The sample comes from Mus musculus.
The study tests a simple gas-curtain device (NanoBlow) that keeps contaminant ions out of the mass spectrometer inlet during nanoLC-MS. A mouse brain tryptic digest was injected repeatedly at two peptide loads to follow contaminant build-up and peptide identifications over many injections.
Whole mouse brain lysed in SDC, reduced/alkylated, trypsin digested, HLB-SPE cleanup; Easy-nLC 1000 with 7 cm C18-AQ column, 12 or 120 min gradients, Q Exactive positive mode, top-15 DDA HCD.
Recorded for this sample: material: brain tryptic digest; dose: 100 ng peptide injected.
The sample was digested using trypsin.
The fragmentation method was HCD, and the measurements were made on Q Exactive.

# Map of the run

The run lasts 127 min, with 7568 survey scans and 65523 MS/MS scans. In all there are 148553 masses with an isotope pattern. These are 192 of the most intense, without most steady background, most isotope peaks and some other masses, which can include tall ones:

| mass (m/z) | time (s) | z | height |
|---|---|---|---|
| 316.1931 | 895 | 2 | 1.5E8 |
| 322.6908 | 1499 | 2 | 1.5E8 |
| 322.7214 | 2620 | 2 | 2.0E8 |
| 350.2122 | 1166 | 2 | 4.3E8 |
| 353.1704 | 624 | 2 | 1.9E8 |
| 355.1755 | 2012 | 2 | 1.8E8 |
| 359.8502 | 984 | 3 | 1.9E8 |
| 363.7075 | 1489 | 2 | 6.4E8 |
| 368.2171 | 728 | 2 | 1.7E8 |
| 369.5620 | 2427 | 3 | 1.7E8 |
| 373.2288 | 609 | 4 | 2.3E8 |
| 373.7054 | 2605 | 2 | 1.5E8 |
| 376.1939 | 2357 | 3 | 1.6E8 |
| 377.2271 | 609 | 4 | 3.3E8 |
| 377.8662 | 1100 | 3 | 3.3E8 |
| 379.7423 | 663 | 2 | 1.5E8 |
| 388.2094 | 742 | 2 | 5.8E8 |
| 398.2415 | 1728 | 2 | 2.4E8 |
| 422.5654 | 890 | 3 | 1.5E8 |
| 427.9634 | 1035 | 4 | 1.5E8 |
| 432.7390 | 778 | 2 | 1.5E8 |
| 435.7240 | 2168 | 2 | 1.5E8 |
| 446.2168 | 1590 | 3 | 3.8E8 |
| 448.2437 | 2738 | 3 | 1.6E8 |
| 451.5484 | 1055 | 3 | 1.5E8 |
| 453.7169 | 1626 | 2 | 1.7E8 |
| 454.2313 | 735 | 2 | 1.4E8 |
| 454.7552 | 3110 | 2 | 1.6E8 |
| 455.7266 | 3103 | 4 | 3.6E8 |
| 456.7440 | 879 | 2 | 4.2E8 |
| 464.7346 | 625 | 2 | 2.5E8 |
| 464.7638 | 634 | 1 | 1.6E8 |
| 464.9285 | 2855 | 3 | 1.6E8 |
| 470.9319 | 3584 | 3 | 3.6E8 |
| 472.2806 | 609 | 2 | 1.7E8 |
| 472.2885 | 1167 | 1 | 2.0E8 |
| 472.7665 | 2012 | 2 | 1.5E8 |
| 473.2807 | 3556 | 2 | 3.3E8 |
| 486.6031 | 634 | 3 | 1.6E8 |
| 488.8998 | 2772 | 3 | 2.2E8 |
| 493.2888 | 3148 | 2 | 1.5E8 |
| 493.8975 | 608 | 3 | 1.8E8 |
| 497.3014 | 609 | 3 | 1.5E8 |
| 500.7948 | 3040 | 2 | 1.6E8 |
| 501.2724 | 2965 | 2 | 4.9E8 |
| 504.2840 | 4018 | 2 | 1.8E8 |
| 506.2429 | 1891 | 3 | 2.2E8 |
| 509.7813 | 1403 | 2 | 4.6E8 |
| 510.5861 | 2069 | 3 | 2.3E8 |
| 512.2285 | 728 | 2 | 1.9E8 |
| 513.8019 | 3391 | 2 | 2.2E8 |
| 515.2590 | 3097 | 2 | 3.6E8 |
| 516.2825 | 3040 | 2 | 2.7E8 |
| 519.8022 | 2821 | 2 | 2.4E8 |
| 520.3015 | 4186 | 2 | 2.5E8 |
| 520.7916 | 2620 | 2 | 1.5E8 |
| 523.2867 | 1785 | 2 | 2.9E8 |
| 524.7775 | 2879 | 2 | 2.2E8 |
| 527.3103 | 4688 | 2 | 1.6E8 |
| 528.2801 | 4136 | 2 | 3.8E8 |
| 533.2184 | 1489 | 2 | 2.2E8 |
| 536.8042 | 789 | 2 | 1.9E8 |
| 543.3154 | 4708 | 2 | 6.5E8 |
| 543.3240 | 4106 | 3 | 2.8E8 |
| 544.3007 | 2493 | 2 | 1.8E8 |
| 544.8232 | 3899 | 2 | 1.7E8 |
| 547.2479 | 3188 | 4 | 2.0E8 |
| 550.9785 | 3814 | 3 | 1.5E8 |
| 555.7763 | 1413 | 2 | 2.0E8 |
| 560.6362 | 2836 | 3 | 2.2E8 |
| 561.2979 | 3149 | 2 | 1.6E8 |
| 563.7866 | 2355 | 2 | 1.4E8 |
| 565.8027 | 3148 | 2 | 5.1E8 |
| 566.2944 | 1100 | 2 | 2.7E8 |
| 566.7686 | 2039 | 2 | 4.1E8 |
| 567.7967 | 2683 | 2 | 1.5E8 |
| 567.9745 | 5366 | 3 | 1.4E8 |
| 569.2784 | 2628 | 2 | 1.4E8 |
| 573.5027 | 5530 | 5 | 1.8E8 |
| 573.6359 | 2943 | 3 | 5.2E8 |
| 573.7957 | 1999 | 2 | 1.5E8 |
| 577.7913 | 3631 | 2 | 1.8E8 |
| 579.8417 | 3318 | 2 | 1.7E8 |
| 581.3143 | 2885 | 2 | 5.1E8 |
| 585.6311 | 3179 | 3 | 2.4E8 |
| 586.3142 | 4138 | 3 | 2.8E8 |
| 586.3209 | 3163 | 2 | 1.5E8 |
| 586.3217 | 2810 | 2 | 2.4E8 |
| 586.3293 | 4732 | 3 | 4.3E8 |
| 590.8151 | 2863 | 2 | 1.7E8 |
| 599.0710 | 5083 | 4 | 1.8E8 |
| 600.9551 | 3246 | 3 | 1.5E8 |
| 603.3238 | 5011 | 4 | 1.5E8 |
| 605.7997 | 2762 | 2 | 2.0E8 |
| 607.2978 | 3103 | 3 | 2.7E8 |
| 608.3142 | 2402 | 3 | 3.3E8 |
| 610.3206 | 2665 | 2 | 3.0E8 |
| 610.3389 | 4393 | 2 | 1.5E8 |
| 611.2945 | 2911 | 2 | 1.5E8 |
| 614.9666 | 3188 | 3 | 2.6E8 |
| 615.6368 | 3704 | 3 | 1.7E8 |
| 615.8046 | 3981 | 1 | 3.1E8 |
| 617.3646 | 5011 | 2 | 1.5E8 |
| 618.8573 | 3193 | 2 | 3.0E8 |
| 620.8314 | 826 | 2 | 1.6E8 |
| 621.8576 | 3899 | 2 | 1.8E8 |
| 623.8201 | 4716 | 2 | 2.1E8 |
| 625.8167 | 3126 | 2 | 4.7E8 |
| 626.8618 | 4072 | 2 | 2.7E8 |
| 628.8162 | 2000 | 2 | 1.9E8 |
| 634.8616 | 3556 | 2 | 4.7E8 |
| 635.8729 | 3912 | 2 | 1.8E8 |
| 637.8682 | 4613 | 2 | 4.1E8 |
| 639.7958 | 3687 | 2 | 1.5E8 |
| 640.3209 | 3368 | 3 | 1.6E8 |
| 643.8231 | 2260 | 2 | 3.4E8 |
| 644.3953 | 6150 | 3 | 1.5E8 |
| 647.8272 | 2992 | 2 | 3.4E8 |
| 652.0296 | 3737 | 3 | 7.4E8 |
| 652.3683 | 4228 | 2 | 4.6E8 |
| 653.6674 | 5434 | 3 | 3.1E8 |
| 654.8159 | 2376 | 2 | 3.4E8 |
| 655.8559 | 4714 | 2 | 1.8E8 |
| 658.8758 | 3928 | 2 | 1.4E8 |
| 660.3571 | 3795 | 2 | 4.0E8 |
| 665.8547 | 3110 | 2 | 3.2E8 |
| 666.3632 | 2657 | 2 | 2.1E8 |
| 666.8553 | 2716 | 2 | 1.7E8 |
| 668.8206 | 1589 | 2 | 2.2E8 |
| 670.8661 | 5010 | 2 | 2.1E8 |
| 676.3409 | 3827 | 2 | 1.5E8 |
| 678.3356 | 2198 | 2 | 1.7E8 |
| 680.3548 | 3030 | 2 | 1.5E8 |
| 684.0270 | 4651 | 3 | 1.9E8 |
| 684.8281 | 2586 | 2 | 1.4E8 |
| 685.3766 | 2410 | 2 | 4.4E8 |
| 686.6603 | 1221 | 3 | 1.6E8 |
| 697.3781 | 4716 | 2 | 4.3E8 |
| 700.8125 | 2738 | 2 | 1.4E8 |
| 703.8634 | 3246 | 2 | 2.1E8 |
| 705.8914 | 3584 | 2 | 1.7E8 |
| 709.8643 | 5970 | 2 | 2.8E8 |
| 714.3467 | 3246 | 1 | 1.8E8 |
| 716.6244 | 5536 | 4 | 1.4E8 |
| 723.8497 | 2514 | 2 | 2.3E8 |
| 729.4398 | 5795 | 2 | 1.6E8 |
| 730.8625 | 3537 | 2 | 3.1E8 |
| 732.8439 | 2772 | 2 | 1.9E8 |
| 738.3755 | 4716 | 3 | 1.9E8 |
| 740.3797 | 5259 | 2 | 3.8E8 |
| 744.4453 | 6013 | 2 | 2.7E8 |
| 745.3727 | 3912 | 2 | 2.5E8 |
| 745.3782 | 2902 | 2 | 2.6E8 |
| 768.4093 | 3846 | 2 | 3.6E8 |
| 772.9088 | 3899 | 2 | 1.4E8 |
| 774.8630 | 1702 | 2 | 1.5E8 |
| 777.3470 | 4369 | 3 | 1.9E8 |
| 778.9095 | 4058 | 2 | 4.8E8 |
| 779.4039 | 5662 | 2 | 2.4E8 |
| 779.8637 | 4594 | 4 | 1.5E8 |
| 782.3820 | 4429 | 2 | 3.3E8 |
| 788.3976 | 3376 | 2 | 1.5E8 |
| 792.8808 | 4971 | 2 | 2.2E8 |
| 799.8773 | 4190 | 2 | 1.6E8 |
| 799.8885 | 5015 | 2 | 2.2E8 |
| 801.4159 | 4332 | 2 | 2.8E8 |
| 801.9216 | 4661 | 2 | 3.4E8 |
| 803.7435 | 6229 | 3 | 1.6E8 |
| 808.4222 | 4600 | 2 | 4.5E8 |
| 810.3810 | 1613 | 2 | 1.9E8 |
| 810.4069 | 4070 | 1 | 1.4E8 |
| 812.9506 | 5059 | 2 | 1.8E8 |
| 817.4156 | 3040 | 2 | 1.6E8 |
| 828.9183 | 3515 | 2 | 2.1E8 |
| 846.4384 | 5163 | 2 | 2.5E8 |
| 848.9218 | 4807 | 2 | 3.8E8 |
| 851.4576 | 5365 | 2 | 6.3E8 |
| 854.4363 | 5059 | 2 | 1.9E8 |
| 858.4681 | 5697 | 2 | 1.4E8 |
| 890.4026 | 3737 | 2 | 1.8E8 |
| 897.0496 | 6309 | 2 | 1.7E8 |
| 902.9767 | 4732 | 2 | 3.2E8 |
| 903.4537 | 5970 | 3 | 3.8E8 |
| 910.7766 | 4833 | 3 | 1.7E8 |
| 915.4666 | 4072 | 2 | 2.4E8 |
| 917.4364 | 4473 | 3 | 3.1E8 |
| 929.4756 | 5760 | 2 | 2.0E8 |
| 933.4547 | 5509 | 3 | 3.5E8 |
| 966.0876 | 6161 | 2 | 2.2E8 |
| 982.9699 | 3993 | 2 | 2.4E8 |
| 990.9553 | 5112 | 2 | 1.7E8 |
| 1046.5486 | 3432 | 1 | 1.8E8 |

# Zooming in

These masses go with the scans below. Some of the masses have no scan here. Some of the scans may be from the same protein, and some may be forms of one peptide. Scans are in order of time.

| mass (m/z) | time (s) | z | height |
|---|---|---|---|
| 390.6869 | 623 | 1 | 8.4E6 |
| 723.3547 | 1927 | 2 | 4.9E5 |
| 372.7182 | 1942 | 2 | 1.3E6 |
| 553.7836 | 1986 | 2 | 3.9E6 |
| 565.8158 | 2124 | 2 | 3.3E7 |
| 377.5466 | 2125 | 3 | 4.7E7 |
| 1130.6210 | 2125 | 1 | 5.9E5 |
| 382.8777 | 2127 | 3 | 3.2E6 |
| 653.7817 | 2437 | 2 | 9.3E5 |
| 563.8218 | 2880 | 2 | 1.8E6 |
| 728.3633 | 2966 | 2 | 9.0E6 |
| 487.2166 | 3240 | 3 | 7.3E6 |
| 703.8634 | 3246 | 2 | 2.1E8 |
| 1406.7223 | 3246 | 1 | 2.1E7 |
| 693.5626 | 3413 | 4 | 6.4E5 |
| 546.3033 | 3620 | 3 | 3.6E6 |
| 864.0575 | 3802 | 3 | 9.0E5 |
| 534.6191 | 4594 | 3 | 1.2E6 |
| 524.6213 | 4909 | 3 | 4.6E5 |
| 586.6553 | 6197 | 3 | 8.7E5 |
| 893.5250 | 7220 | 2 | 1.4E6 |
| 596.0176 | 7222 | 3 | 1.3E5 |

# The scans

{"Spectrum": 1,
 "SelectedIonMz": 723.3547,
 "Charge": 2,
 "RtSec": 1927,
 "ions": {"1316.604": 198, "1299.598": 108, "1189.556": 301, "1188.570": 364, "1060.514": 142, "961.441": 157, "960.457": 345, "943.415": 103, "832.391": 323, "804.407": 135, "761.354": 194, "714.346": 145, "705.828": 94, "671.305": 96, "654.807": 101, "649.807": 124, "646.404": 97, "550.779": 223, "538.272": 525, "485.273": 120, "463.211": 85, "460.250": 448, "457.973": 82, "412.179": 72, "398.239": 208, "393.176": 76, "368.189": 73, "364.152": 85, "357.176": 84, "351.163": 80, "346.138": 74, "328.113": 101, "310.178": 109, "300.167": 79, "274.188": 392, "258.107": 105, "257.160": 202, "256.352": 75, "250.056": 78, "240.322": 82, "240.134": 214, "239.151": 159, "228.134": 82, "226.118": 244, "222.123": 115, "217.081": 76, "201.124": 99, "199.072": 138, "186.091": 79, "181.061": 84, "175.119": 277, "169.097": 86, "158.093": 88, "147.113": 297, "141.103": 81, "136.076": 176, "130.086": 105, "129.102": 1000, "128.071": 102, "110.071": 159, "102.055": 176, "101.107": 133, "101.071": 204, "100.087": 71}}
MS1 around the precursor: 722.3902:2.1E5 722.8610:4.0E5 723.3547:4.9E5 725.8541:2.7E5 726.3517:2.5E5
Putative peptide: KQEVQ(+0.98)AWDGEVR (confidence 0.65) or KQEVQAWDGEVR selected as M+1 (confidence 0.30)
Deamidation and a 13C precursor both add about 1 Da.
From: Ubiquitin carboxyl-terminal hydrolase 5 (Usp5, P56399)
Fragment assignments for the leading candidate:
460.250,y4
274.188,y2
832.391,y7
1189.556,y10
175.119,y1
240.134,b2-NH3
101.071,immonium Q
257.160,b2
761.354,y6
102.055,immonium E
239.151,b2-H2O
961.441,y8
714.346,p-H2O 2+
1060.514,y9
101.107,a1
485.273,b4
1299.598,y11-H2O
943.415,y8-H2O
158.093,y1-NH3
357.176,int(QEV)
368.189,b3-H2O

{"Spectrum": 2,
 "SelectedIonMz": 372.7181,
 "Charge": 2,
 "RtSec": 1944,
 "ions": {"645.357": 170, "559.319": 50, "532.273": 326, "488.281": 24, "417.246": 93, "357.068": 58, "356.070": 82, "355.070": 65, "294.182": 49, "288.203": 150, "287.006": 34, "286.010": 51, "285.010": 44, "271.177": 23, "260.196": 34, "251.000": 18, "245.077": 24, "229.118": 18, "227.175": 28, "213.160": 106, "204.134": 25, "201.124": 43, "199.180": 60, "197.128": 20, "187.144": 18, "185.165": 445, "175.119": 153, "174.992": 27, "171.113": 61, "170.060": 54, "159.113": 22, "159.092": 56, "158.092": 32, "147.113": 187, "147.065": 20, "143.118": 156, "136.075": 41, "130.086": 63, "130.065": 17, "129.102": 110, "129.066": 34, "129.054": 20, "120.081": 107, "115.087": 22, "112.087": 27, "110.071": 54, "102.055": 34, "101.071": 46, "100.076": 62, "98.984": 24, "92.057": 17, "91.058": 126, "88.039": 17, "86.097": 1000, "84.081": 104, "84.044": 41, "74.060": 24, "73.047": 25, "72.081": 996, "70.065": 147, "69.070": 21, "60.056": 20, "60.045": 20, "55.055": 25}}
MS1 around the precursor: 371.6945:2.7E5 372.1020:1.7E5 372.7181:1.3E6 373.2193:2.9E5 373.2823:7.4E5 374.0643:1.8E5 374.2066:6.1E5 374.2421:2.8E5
Putative peptide: VAQDALK (confidence 0.30)
Fragment assignments:
86.097,immonium L/I
72.081,immonium V
147.113,y1
645.357,y6
143.118,a2
129.102,y1-H2O
84.081,immonium K-NH3
130.086,y1-NH3
171.113,b2
101.071,immonium Q
84.044,immonium Q-NH3
260.196,y2
271.177,a3
88.039,immonium D

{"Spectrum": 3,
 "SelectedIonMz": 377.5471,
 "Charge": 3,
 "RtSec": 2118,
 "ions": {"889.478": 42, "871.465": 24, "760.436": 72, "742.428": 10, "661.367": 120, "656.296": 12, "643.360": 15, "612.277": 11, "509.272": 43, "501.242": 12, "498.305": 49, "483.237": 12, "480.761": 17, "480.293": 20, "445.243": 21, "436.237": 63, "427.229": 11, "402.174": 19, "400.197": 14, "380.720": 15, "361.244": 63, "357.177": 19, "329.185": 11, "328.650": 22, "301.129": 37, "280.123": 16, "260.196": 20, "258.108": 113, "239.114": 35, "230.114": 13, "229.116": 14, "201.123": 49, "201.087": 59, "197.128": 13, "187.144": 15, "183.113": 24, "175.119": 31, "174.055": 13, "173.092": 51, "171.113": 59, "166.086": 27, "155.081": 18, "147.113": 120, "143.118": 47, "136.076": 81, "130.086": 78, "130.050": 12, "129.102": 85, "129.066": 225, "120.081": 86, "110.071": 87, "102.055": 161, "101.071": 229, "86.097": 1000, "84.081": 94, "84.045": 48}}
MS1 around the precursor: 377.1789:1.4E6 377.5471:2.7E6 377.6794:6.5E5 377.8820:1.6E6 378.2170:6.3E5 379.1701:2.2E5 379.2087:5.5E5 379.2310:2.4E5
Putative peptide: LGAEVYHTLK (confidence 0.99)
From: Gamma-enolase (Eno2, P17183)
Fragment assignments:
86.097,immonium L/I
101.071,int(GA-CO)
129.066,int(GA)
102.055,immonium E
147.113,y1
661.367,y5
258.108,int(GAE)
84.081,immonium K-NH3
110.071,immonium H
129.102,y1-H2O
136.076,immonium Y
130.086,y1-NH3
760.436,y6
436.237,y7-H2O 2+
361.244,y3
201.087,int(AE)
171.113,b2
173.092,int(AE-CO)
498.305,y4
201.123,int(EV-CO)
84.045,immonium E-H2O
143.118,a2
509.272,y9 2+
889.478,y7
301.129,int(YH)
239.114,int(HT)
871.465,y7-H2O
445.243,y7 2+
260.196,y2
480.293,y4-H2O
357.177,int(GAEV)
402.174,int(YHT)
480.761,y8 2+
380.720,y6 2+
643.360,y5-H2O
400.197,int(VYH)
229.116,int(EV)
501.242,int(VYHT)
742.428,y6-H2O

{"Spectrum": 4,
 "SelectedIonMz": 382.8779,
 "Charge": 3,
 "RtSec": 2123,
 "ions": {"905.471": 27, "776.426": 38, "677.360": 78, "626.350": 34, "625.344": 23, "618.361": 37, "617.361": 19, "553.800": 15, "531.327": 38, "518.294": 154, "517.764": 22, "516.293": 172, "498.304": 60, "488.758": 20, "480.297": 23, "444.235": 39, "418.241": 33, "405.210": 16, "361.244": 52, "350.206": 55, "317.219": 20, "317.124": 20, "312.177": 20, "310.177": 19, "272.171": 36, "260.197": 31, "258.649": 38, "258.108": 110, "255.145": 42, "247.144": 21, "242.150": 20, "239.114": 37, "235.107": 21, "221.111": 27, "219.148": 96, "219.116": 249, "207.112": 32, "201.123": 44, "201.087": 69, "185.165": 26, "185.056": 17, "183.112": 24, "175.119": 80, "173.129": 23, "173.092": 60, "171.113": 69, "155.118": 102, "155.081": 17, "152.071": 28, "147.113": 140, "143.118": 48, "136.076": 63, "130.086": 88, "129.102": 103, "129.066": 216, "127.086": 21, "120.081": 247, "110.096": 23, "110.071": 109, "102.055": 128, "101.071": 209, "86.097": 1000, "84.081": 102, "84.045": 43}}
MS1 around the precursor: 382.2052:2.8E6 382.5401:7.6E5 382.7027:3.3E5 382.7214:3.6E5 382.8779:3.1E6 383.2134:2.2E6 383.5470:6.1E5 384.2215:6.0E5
Putative peptide: not identified

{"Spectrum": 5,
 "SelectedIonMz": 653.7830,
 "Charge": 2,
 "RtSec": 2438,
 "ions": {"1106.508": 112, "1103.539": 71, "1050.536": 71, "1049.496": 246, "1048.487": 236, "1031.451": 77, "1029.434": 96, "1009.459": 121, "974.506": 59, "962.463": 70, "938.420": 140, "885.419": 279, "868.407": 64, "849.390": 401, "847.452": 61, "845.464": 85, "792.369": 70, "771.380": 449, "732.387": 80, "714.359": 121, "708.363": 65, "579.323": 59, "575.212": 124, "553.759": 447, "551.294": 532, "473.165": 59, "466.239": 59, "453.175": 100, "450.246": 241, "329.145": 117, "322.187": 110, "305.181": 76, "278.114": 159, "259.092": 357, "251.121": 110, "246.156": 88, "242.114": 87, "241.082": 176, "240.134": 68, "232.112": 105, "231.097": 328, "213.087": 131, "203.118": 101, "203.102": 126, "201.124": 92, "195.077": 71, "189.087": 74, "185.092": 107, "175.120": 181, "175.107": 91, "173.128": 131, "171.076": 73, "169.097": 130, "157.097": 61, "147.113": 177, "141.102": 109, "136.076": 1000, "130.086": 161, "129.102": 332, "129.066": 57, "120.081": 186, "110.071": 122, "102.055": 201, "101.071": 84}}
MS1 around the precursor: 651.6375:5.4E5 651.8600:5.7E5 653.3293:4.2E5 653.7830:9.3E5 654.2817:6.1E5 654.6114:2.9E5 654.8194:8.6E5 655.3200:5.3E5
Putative peptide: EEYNGYTGAFR (confidence 0.90)
From: Serotransferrin (Tf, Q921I1)
Fragment assignments:
136.076,immonium Y
551.294,y5
771.380,y7
259.092,b2
231.097,a2
885.419,y8
1049.496,y9 iso1
450.246,y4
1048.487,y9
102.055,a1
120.081,immonium F
175.120,y1
241.082,b2-H2O
278.114,int(YN)
575.212,b5-H2O
714.359,y6
322.187,y2
101.071,int(GA-CO)
1031.451,y9-NH3
129.066,int(GA)

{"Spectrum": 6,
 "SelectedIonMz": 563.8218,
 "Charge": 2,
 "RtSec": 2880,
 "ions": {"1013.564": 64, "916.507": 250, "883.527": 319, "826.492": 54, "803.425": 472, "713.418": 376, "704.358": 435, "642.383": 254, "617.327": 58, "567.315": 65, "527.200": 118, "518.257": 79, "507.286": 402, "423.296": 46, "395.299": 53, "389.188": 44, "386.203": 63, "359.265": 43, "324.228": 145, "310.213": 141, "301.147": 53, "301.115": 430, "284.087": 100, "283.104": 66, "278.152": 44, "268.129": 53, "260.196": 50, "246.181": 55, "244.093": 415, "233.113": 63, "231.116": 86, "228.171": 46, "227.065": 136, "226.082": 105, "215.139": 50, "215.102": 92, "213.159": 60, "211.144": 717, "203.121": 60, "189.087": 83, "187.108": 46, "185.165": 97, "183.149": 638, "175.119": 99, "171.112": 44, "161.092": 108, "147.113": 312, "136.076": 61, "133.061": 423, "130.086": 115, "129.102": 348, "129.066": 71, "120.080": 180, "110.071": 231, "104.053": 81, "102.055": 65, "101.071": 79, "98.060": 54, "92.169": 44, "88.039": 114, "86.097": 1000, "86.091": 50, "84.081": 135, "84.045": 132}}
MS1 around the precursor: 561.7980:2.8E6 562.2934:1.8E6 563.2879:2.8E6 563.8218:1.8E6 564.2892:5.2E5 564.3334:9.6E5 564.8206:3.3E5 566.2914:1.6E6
Putative peptide: LPLVSVNQEK (confidence 0.90)
From: Calcium-activated potassium channel subunit alpha-1 (Kcnma1, Q08460)
Fragment assignments:
86.097,immonium L/I
211.144,b2
183.149,a2
803.425,y7
704.358,y6
507.286,y9 2+
129.102,y1-H2O
147.113,y1
916.507,y8
324.228,b3
310.213,int(PLV)
84.081,immonium K-NH3
84.045,immonium E-H2O
130.086,y1-NH3
185.165,int(LV-CO)
518.257,y4
101.071,immonium Q
102.055,immonium E
1013.564,y9
386.203,y3-H2O
213.159,int(LV)
617.327,y5
395.299,a4
187.108,int(VS)
423.296,b4

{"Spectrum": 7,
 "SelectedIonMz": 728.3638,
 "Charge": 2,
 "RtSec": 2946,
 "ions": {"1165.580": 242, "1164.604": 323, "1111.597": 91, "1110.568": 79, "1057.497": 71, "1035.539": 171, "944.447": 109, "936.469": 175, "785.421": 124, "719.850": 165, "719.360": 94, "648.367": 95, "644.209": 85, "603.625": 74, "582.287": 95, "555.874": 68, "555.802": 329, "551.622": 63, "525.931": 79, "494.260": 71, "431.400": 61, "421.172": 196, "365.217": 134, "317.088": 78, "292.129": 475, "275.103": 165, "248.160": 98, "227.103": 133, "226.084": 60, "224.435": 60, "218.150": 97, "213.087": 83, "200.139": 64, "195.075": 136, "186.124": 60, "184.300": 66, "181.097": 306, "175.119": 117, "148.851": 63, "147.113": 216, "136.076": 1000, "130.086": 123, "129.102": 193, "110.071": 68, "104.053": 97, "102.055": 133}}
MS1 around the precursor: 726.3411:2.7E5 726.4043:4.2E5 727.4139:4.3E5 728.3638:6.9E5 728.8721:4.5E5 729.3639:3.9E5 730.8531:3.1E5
Putative peptide: YQEVTNNLEFAK (confidence 0.99)
From: Caprin-1 (Caprin1, Q60865)
Fragment assignments:
136.076,immonium Y
292.129,b2
1164.604,y10
147.113,y1
421.172,b3
129.102,y1-H2O
936.469,y8
1035.539,y9
719.850,p-NH3 2+
275.103,b2-NH3
365.217,y3
102.055,immonium E
130.086,y1-NH3
944.447,b8-H2O
218.150,y2
719.360,p-H2O 2+
494.260,y4
200.139,y2-H2O

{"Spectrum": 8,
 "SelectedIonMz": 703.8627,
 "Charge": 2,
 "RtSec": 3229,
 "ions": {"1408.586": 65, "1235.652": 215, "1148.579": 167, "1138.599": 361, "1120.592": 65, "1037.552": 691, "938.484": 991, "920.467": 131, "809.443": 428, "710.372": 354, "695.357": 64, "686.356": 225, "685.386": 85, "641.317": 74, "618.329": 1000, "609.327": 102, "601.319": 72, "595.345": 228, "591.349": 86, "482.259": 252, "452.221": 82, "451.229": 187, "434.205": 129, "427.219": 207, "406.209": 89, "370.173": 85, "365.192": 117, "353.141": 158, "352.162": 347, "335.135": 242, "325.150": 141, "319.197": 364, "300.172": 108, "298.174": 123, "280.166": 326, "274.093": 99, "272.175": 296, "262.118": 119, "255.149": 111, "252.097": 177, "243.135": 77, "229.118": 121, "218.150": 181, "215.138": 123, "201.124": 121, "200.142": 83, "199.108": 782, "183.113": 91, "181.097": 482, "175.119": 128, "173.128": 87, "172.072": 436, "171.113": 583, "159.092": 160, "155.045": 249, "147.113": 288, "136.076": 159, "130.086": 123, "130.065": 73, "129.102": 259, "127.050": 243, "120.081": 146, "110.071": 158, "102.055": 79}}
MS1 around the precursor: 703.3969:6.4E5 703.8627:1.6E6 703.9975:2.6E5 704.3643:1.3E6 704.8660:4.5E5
Putative peptide: GNPTVEVDLYTAK (confidence 0.99)
From: Gamma-enolase (Eno2, P17183) (or a close relative)
Fragment assignments:
618.329,y11 2+
938.484,y8
199.108,int(PT)
1037.552,y9
171.113,int(PT-CO)
181.097,int(PT-H2O)
172.072,b2
809.443,y7
319.197,y3
1138.599,y10
710.372,y6
352.162,b4-H2O
280.166,int(PTV-H2O)
147.113,y1
129.102,y1-H2O
482.259,y4
155.045,b2-NH3
595.345,y5
1235.652,y11
427.219,int(PTVE)
451.229,b5-H2O
218.150,y2
252.097,b3-NH3
136.076,immonium Y
353.141,b4-NH3
920.467,y8-H2O
298.174,int(PTV)
130.086,y1-NH3
201.124,y2-NH3
229.118,int(VE)
609.327,y11-H2O 2+
370.173,b4
102.055,immonium E
641.317,int(PTVEVD)
1120.592,y10-H2O

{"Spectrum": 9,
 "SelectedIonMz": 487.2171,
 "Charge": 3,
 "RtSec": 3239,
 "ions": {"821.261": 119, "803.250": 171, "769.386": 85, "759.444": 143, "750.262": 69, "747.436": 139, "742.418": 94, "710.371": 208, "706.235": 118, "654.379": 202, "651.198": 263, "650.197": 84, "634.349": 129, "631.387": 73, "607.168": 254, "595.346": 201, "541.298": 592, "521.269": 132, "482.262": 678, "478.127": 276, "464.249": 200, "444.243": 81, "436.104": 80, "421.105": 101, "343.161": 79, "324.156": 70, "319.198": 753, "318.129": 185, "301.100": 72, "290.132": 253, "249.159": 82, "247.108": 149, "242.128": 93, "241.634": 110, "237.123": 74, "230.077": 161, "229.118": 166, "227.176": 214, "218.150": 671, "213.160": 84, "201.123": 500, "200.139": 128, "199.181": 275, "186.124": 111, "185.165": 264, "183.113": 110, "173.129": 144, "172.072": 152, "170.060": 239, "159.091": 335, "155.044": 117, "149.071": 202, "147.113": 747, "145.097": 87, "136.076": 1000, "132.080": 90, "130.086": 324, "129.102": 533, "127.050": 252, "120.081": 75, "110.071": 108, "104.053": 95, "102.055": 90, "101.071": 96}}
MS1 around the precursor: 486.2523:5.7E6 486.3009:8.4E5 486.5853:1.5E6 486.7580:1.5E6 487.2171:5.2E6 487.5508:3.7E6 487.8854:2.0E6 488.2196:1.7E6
Relative to scan 8, this peptide measures about 52.92 Da heavier. The peaks in common include that scan's b2, y1, y2, y3, y4, y5 and y6.
Putative peptide: GNPTVEVDLYTAK, carrying an iron(III) ion in place of three protons (+52.911 Da) at an undetermined site (confidence 0.90)
From: Gamma-enolase (Eno2, P17183) (or a close relative)
Fragment assignments:
136.076,immonium Y
319.198,y3
147.113,y1
482.262,y4
218.150,y2
129.102,y1-H2O
201.123,y2-NH3
130.086,y1-NH3
651.198,b6
710.371,y6
595.346,y5
464.249,y4-H2O
229.118,int(DL)
172.072,b2
200.139,y2-H2O
155.044,b2-NH3
241.634,y4 2+
750.262,b7

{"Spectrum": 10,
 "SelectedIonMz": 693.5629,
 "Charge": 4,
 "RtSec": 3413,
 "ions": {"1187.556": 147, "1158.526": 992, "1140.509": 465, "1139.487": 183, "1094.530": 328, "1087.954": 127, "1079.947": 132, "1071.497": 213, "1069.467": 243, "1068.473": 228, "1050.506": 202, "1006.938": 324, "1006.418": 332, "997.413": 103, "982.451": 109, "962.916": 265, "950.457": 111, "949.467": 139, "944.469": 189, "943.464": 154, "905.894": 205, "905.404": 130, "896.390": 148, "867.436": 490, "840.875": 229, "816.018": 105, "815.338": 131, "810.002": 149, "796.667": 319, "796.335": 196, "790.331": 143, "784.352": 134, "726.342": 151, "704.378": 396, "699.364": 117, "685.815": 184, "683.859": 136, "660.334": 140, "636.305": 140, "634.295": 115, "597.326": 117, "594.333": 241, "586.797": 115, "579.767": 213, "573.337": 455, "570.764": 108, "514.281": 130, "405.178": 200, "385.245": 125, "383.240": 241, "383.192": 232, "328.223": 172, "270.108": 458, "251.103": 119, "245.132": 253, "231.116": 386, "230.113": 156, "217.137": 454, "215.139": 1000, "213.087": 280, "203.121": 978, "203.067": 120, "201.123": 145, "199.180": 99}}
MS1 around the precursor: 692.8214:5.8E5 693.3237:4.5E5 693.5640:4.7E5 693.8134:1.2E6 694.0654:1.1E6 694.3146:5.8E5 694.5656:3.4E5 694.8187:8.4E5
Putative peptide: TLLGPDYSDENDYTHTSYNAMHVK (confidence 0.99)
From: Clavesin-1 (Clvs1, Q9D4C9)
Fragment assignments:
215.139,b2
270.108,int(GPD)
1006.418,y17 2+
796.667,y20 3+ iso1
962.916,y16 2+
383.240,y3
383.192,int(LGPD)
840.875,y14 2+
1050.506,y9
796.335,y20 3+
328.223,b3
726.342,y12 2+
896.390,y15-H2O 2+
1187.556,y10
636.305,y11-NH3 2+
949.467,y8
815.338,y21 3+
905.404,y15 2+
514.281,y4
1087.954,y18 2+
385.245,b4
597.326,b6
699.364,y6
997.413,y17-H2O 2+

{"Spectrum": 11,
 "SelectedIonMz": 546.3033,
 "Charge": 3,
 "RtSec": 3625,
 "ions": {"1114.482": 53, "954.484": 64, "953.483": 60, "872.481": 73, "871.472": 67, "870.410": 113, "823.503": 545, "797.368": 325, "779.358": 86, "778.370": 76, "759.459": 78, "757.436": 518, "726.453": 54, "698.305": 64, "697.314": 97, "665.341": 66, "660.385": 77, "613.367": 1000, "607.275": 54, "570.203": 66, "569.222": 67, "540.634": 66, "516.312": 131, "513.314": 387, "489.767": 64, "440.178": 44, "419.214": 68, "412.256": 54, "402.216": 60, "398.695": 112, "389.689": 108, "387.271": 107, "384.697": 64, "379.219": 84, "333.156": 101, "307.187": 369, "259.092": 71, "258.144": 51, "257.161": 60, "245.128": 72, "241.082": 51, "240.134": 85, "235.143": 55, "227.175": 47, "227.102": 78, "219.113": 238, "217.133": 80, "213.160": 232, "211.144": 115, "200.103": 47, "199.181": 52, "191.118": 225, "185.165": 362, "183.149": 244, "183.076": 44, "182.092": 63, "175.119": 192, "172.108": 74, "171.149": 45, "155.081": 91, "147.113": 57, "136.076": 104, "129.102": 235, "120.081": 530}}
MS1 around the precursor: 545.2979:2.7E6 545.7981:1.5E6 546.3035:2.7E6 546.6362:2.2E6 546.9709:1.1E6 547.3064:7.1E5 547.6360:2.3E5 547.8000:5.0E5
Putative peptide: QAEEEKVPLPELVR (confidence 0.99)
From: Ubiquitin carboxyl-terminal hydrolase 5 (Usp5, P56399)
Fragment assignments:
613.367,y5
823.503,y7
307.187,y5 2+
797.368,b7-NH3
175.119,y1
516.312,y4
398.695,b7-H2O 2+
387.271,y3
697.314,b6-H2O
172.108,a2
569.222,b5-H2O
570.203,b5-NH3
698.305,b6-NH3
182.092,b2-H2O
257.161,y2-NH3
412.256,y7 2+
726.453,y6
200.103,b2
440.178,b4-H2O
183.076,b2-NH3

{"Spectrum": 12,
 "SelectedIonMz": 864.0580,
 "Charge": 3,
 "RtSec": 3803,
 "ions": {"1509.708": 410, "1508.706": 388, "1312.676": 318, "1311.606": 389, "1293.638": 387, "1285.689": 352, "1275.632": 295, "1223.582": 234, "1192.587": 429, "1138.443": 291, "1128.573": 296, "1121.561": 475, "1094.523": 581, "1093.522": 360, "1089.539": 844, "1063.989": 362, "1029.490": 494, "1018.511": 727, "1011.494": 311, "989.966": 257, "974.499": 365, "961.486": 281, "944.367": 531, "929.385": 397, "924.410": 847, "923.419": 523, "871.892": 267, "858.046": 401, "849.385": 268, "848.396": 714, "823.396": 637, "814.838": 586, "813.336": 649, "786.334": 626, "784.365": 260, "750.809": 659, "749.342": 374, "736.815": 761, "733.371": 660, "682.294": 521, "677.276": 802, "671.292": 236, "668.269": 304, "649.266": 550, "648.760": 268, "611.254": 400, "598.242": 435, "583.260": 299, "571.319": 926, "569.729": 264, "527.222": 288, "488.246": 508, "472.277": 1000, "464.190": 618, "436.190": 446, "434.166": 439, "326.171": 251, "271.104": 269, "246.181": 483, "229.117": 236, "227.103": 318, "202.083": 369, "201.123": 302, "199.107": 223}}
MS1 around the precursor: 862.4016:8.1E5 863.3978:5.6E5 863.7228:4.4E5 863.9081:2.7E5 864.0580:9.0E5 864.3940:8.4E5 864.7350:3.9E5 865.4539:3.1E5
Putative peptide: DIPNMFM(+15.99)DSAGGLGKQFEGLSDDK selected as M+2 (confidence 0.25) or DIPNM(+15.99)FMDSAGGLGKQFEGLSDDK selected as M+2 (confidence 0.20) or DIPN(+0.98)M(+15.99)FMDSAGGLGKQFEGLSDDK selected as M+1 (confidence 0.10)
From: Erlin-2 (Erlin2, Q8BFZ9), if the peptide is right
Fragment assignments for the leading candidate:
464.190,y4
201.123,a2
1138.443,b10
326.171,b3
229.117,b2
1223.582,y11

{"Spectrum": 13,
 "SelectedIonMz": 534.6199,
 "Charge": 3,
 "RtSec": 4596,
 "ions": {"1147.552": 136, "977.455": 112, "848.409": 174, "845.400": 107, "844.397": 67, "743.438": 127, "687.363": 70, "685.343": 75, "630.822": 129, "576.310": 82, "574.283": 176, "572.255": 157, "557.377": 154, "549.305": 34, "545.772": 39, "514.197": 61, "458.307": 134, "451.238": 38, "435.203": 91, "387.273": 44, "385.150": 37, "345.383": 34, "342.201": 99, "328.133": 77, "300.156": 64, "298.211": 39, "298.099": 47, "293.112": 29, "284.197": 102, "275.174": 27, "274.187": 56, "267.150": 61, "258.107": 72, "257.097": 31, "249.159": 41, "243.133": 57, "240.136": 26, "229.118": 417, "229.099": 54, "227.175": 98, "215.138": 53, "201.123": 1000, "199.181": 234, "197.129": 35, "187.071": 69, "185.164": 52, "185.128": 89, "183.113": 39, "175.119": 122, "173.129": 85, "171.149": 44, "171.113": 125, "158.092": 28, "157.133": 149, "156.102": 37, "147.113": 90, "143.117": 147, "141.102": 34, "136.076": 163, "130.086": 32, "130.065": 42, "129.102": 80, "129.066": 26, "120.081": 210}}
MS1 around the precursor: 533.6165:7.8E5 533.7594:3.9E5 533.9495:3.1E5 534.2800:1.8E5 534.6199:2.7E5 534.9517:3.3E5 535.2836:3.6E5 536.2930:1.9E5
Putative peptide: DIILGLEYLHC(+57.02)QK (confidence 0.99)
From: Calcium/calmodulin-dependent protein kinase kinase 1 (Camkk1, Q8VBY2)
Fragment assignments:
201.123,a2
229.118,b2
199.181,int(II-CO)
574.283,y9 2+
848.409,y6
136.076,immonium Y
572.255,y4
143.117,int(LG-CO)
1147.552,y9
630.822,y10 2+
171.113,int(LG)
977.455,y7
284.197,int(ILG)
342.201,b3
227.175,int(II)
435.203,y3
147.113,y1
129.102,y1-H2O
685.343,y5
687.363,y11 2+
300.156,int(GLE)
243.133,int(LE)
215.138,int(LE-CO)
298.099,int(HC(+57.02))
545.772,y8 2+
130.086,y1-NH3
293.112,int(EY)
275.174,y2

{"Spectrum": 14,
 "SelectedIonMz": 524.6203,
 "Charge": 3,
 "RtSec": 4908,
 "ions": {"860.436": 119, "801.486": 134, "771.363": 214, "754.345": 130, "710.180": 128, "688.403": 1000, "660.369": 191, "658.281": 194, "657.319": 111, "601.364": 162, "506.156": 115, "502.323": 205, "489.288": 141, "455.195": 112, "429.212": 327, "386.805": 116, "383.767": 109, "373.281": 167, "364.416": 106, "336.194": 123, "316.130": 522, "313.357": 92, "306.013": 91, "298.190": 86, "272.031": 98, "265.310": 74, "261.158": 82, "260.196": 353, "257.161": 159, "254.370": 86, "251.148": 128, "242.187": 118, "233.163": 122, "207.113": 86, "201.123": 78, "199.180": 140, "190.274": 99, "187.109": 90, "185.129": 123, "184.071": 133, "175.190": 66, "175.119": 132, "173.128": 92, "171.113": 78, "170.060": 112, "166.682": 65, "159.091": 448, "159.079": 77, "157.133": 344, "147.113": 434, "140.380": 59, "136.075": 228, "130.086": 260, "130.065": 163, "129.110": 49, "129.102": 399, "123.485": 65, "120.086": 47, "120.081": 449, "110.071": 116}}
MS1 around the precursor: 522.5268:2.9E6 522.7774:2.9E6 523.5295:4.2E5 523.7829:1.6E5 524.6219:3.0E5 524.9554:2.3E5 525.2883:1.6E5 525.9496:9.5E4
Putative peptide: NNGKEDLIWEILK (confidence 0.99)
From: Serotransferrin (Tf, Q921I1)
Fragment assignments:
688.403,y5
159.091,immonium W
147.113,y1
129.102,y1-H2O
260.196,y2
429.212,int(IWE)
130.086,y1-NH3
771.363,b7
502.323,y4
658.281,b6
373.281,y3
801.486,y6
336.194,y5-NH3 2+
242.187,y2-H2O

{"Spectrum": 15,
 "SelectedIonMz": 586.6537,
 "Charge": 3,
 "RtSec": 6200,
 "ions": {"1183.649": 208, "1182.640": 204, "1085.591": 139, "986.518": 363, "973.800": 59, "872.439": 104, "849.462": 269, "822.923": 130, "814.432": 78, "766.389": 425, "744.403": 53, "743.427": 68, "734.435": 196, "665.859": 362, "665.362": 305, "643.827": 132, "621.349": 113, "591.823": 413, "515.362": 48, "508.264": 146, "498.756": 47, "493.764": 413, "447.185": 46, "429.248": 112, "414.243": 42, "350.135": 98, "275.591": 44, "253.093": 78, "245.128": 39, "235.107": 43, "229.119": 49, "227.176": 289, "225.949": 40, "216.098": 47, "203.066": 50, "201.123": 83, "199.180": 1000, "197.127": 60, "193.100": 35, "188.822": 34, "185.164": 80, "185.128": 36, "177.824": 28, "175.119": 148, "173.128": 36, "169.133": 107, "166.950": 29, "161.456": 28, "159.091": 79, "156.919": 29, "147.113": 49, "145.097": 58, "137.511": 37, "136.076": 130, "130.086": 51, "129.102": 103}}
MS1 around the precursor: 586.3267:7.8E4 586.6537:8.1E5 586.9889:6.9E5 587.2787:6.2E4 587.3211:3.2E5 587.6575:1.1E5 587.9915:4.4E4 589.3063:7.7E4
Putative peptide: LLSDFPVHDLIFWR (confidence 0.99)
From: Reticulon-3 (Rtn3, Q9ES97)
Fragment assignments:
199.180,a2
766.389,y12 2+
493.764,y7 2+
591.823,y9 2+
986.518,y7
665.859,y10 2+ iso1
665.362,y10 2+
227.176,b2
849.462,y6
1183.649,y9 iso1
1182.640,y9
734.435,y5
175.119,y1
508.264,y3
1085.591,y8
822.923,y13 2+
621.349,y4
169.133,int(PV-CO)
350.135,int(SDF)
201.123,int(LS)
159.091,immonium W
253.093,int(HD)
197.127,int(PV)
203.066,int(SD)
229.119,int(DL)
447.185,int(SDFP)
245.128,int(FP)
173.128,int(LS-CO)

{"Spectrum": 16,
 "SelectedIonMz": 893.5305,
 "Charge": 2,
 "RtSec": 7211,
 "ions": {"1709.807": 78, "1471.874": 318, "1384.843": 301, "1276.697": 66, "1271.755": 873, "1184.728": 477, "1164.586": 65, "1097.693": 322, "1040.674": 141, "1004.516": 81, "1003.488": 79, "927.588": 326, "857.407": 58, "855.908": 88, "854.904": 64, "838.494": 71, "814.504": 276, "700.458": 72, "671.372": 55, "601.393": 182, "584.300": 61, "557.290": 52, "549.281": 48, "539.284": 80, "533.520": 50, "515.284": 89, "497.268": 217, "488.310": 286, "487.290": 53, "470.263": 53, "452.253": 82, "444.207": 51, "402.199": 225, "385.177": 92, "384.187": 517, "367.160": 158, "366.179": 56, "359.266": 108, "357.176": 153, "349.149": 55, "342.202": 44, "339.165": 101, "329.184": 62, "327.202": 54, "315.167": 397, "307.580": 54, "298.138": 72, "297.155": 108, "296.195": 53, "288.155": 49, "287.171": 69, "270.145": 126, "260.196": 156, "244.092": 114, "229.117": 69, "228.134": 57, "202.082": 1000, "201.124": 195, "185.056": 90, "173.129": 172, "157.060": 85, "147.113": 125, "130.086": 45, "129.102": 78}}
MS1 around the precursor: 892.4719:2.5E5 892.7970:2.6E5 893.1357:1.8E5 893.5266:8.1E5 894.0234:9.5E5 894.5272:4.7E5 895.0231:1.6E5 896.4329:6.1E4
Putative peptide: SNLSLSSGLLNVLEVLK (confidence 0.99)
From: Guanine deaminase (Gda, Q9R111)
Fragment assignments:
202.082,b2
1271.755,y12
384.187,b4-H2O
1184.728,y11
315.167,b3
927.588,y8
1097.693,y10
1471.874,y14
1384.843,y13
488.310,y4
814.504,y7
402.199,b4
497.268,b5-H2O
201.124,int(LS)
601.393,y5
173.129,int(LS-CO)
260.196,y2
1040.674,y9
270.145,int(SLS-H2O)
147.113,y1
359.266,y3
297.155,b3-H2O
185.056,b2-NH3
515.284,b5
129.102,y1-H2O
298.138,b3-NH3
700.458,y6
287.171,a3
229.117,int(EV)
584.300,b6-H2O
228.134,int(NL)
327.202,int(LNV)
487.290,a5
288.155,int(SLS)
130.086,y1-NH3
342.202,int(VLE)

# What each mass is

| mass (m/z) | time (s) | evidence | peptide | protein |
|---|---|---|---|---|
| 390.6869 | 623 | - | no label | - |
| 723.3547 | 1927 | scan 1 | KQEVQ(+0.98)AWDGEVR (uncertain) | Usp5 |
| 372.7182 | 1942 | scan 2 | VAQDALK (only a guess) | - |
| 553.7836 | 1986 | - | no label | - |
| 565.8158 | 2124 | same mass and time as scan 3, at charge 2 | LGAEVYHTLK | Eno2 |
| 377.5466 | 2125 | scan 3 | LGAEVYHTLK | Eno2 |
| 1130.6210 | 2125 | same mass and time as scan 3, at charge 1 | LGAEVYHTLK | Eno2 |
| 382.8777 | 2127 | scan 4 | no label | - |
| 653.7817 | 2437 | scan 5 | EEYNGYTGAFR | Tf |
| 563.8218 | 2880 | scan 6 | LPLVSVNQEK | Kcnma1 |
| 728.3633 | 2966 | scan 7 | YQEVTNNLEFAK | Caprin1 |
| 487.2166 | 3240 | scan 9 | GNPTVEVDLYTAK with an iron(III) ion in place of three protons (+52.911 Da); the site is not settled | Eno2 (or a close relative) |
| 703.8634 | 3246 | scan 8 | GNPTVEVDLYTAK | Eno2 (or a close relative) |
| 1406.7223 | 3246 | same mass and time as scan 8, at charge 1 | GNPTVEVDLYTAK | Eno2 (or a close relative) |
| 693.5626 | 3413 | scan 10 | TLLGPDYSDENDYTHTSYNAMHVK | Clvs1 |
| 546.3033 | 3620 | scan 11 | QAEEEKVPLPELVR | Usp5 |
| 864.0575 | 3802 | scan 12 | DIPNMFM(+15.99)DSAGGLGKQFEGLSDDK selected as M+2 (only a guess) | Erlin2, if the peptide is right |
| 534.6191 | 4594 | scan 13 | DIILGLEYLHC(+57.02)QK | Camkk1 |
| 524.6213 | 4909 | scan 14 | NNGKEDLIWEILK | Tf |
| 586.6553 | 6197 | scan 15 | LLSDFPVHDLIFWR | Rtn3 |
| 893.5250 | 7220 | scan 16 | SNLSLSSGLLNVLEVLK | Gda |
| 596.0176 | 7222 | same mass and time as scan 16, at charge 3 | SNLSLSSGLLNVLEVLK | Gda |

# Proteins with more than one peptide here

- Scans 1 and 11: 2 peptides of Ubiquitin carboxyl-terminal hydrolase 5 (Usp5, P56399). These scans cover residues 163-174 and 511-524 of its 858 residues.
- Scans 3, 8 and 9: 2 peptides of Gamma-enolase (Eno2, P17183). These scans cover residues 16-28 and 184-193 of its 434 residues. 1 of the peptides could also come from a close relative.
- Scans 5 and 14: 2 peptides of Serotransferrin (Tf, Q921I1). These scans cover residues 275-287 and 532-542 of its 697 residues.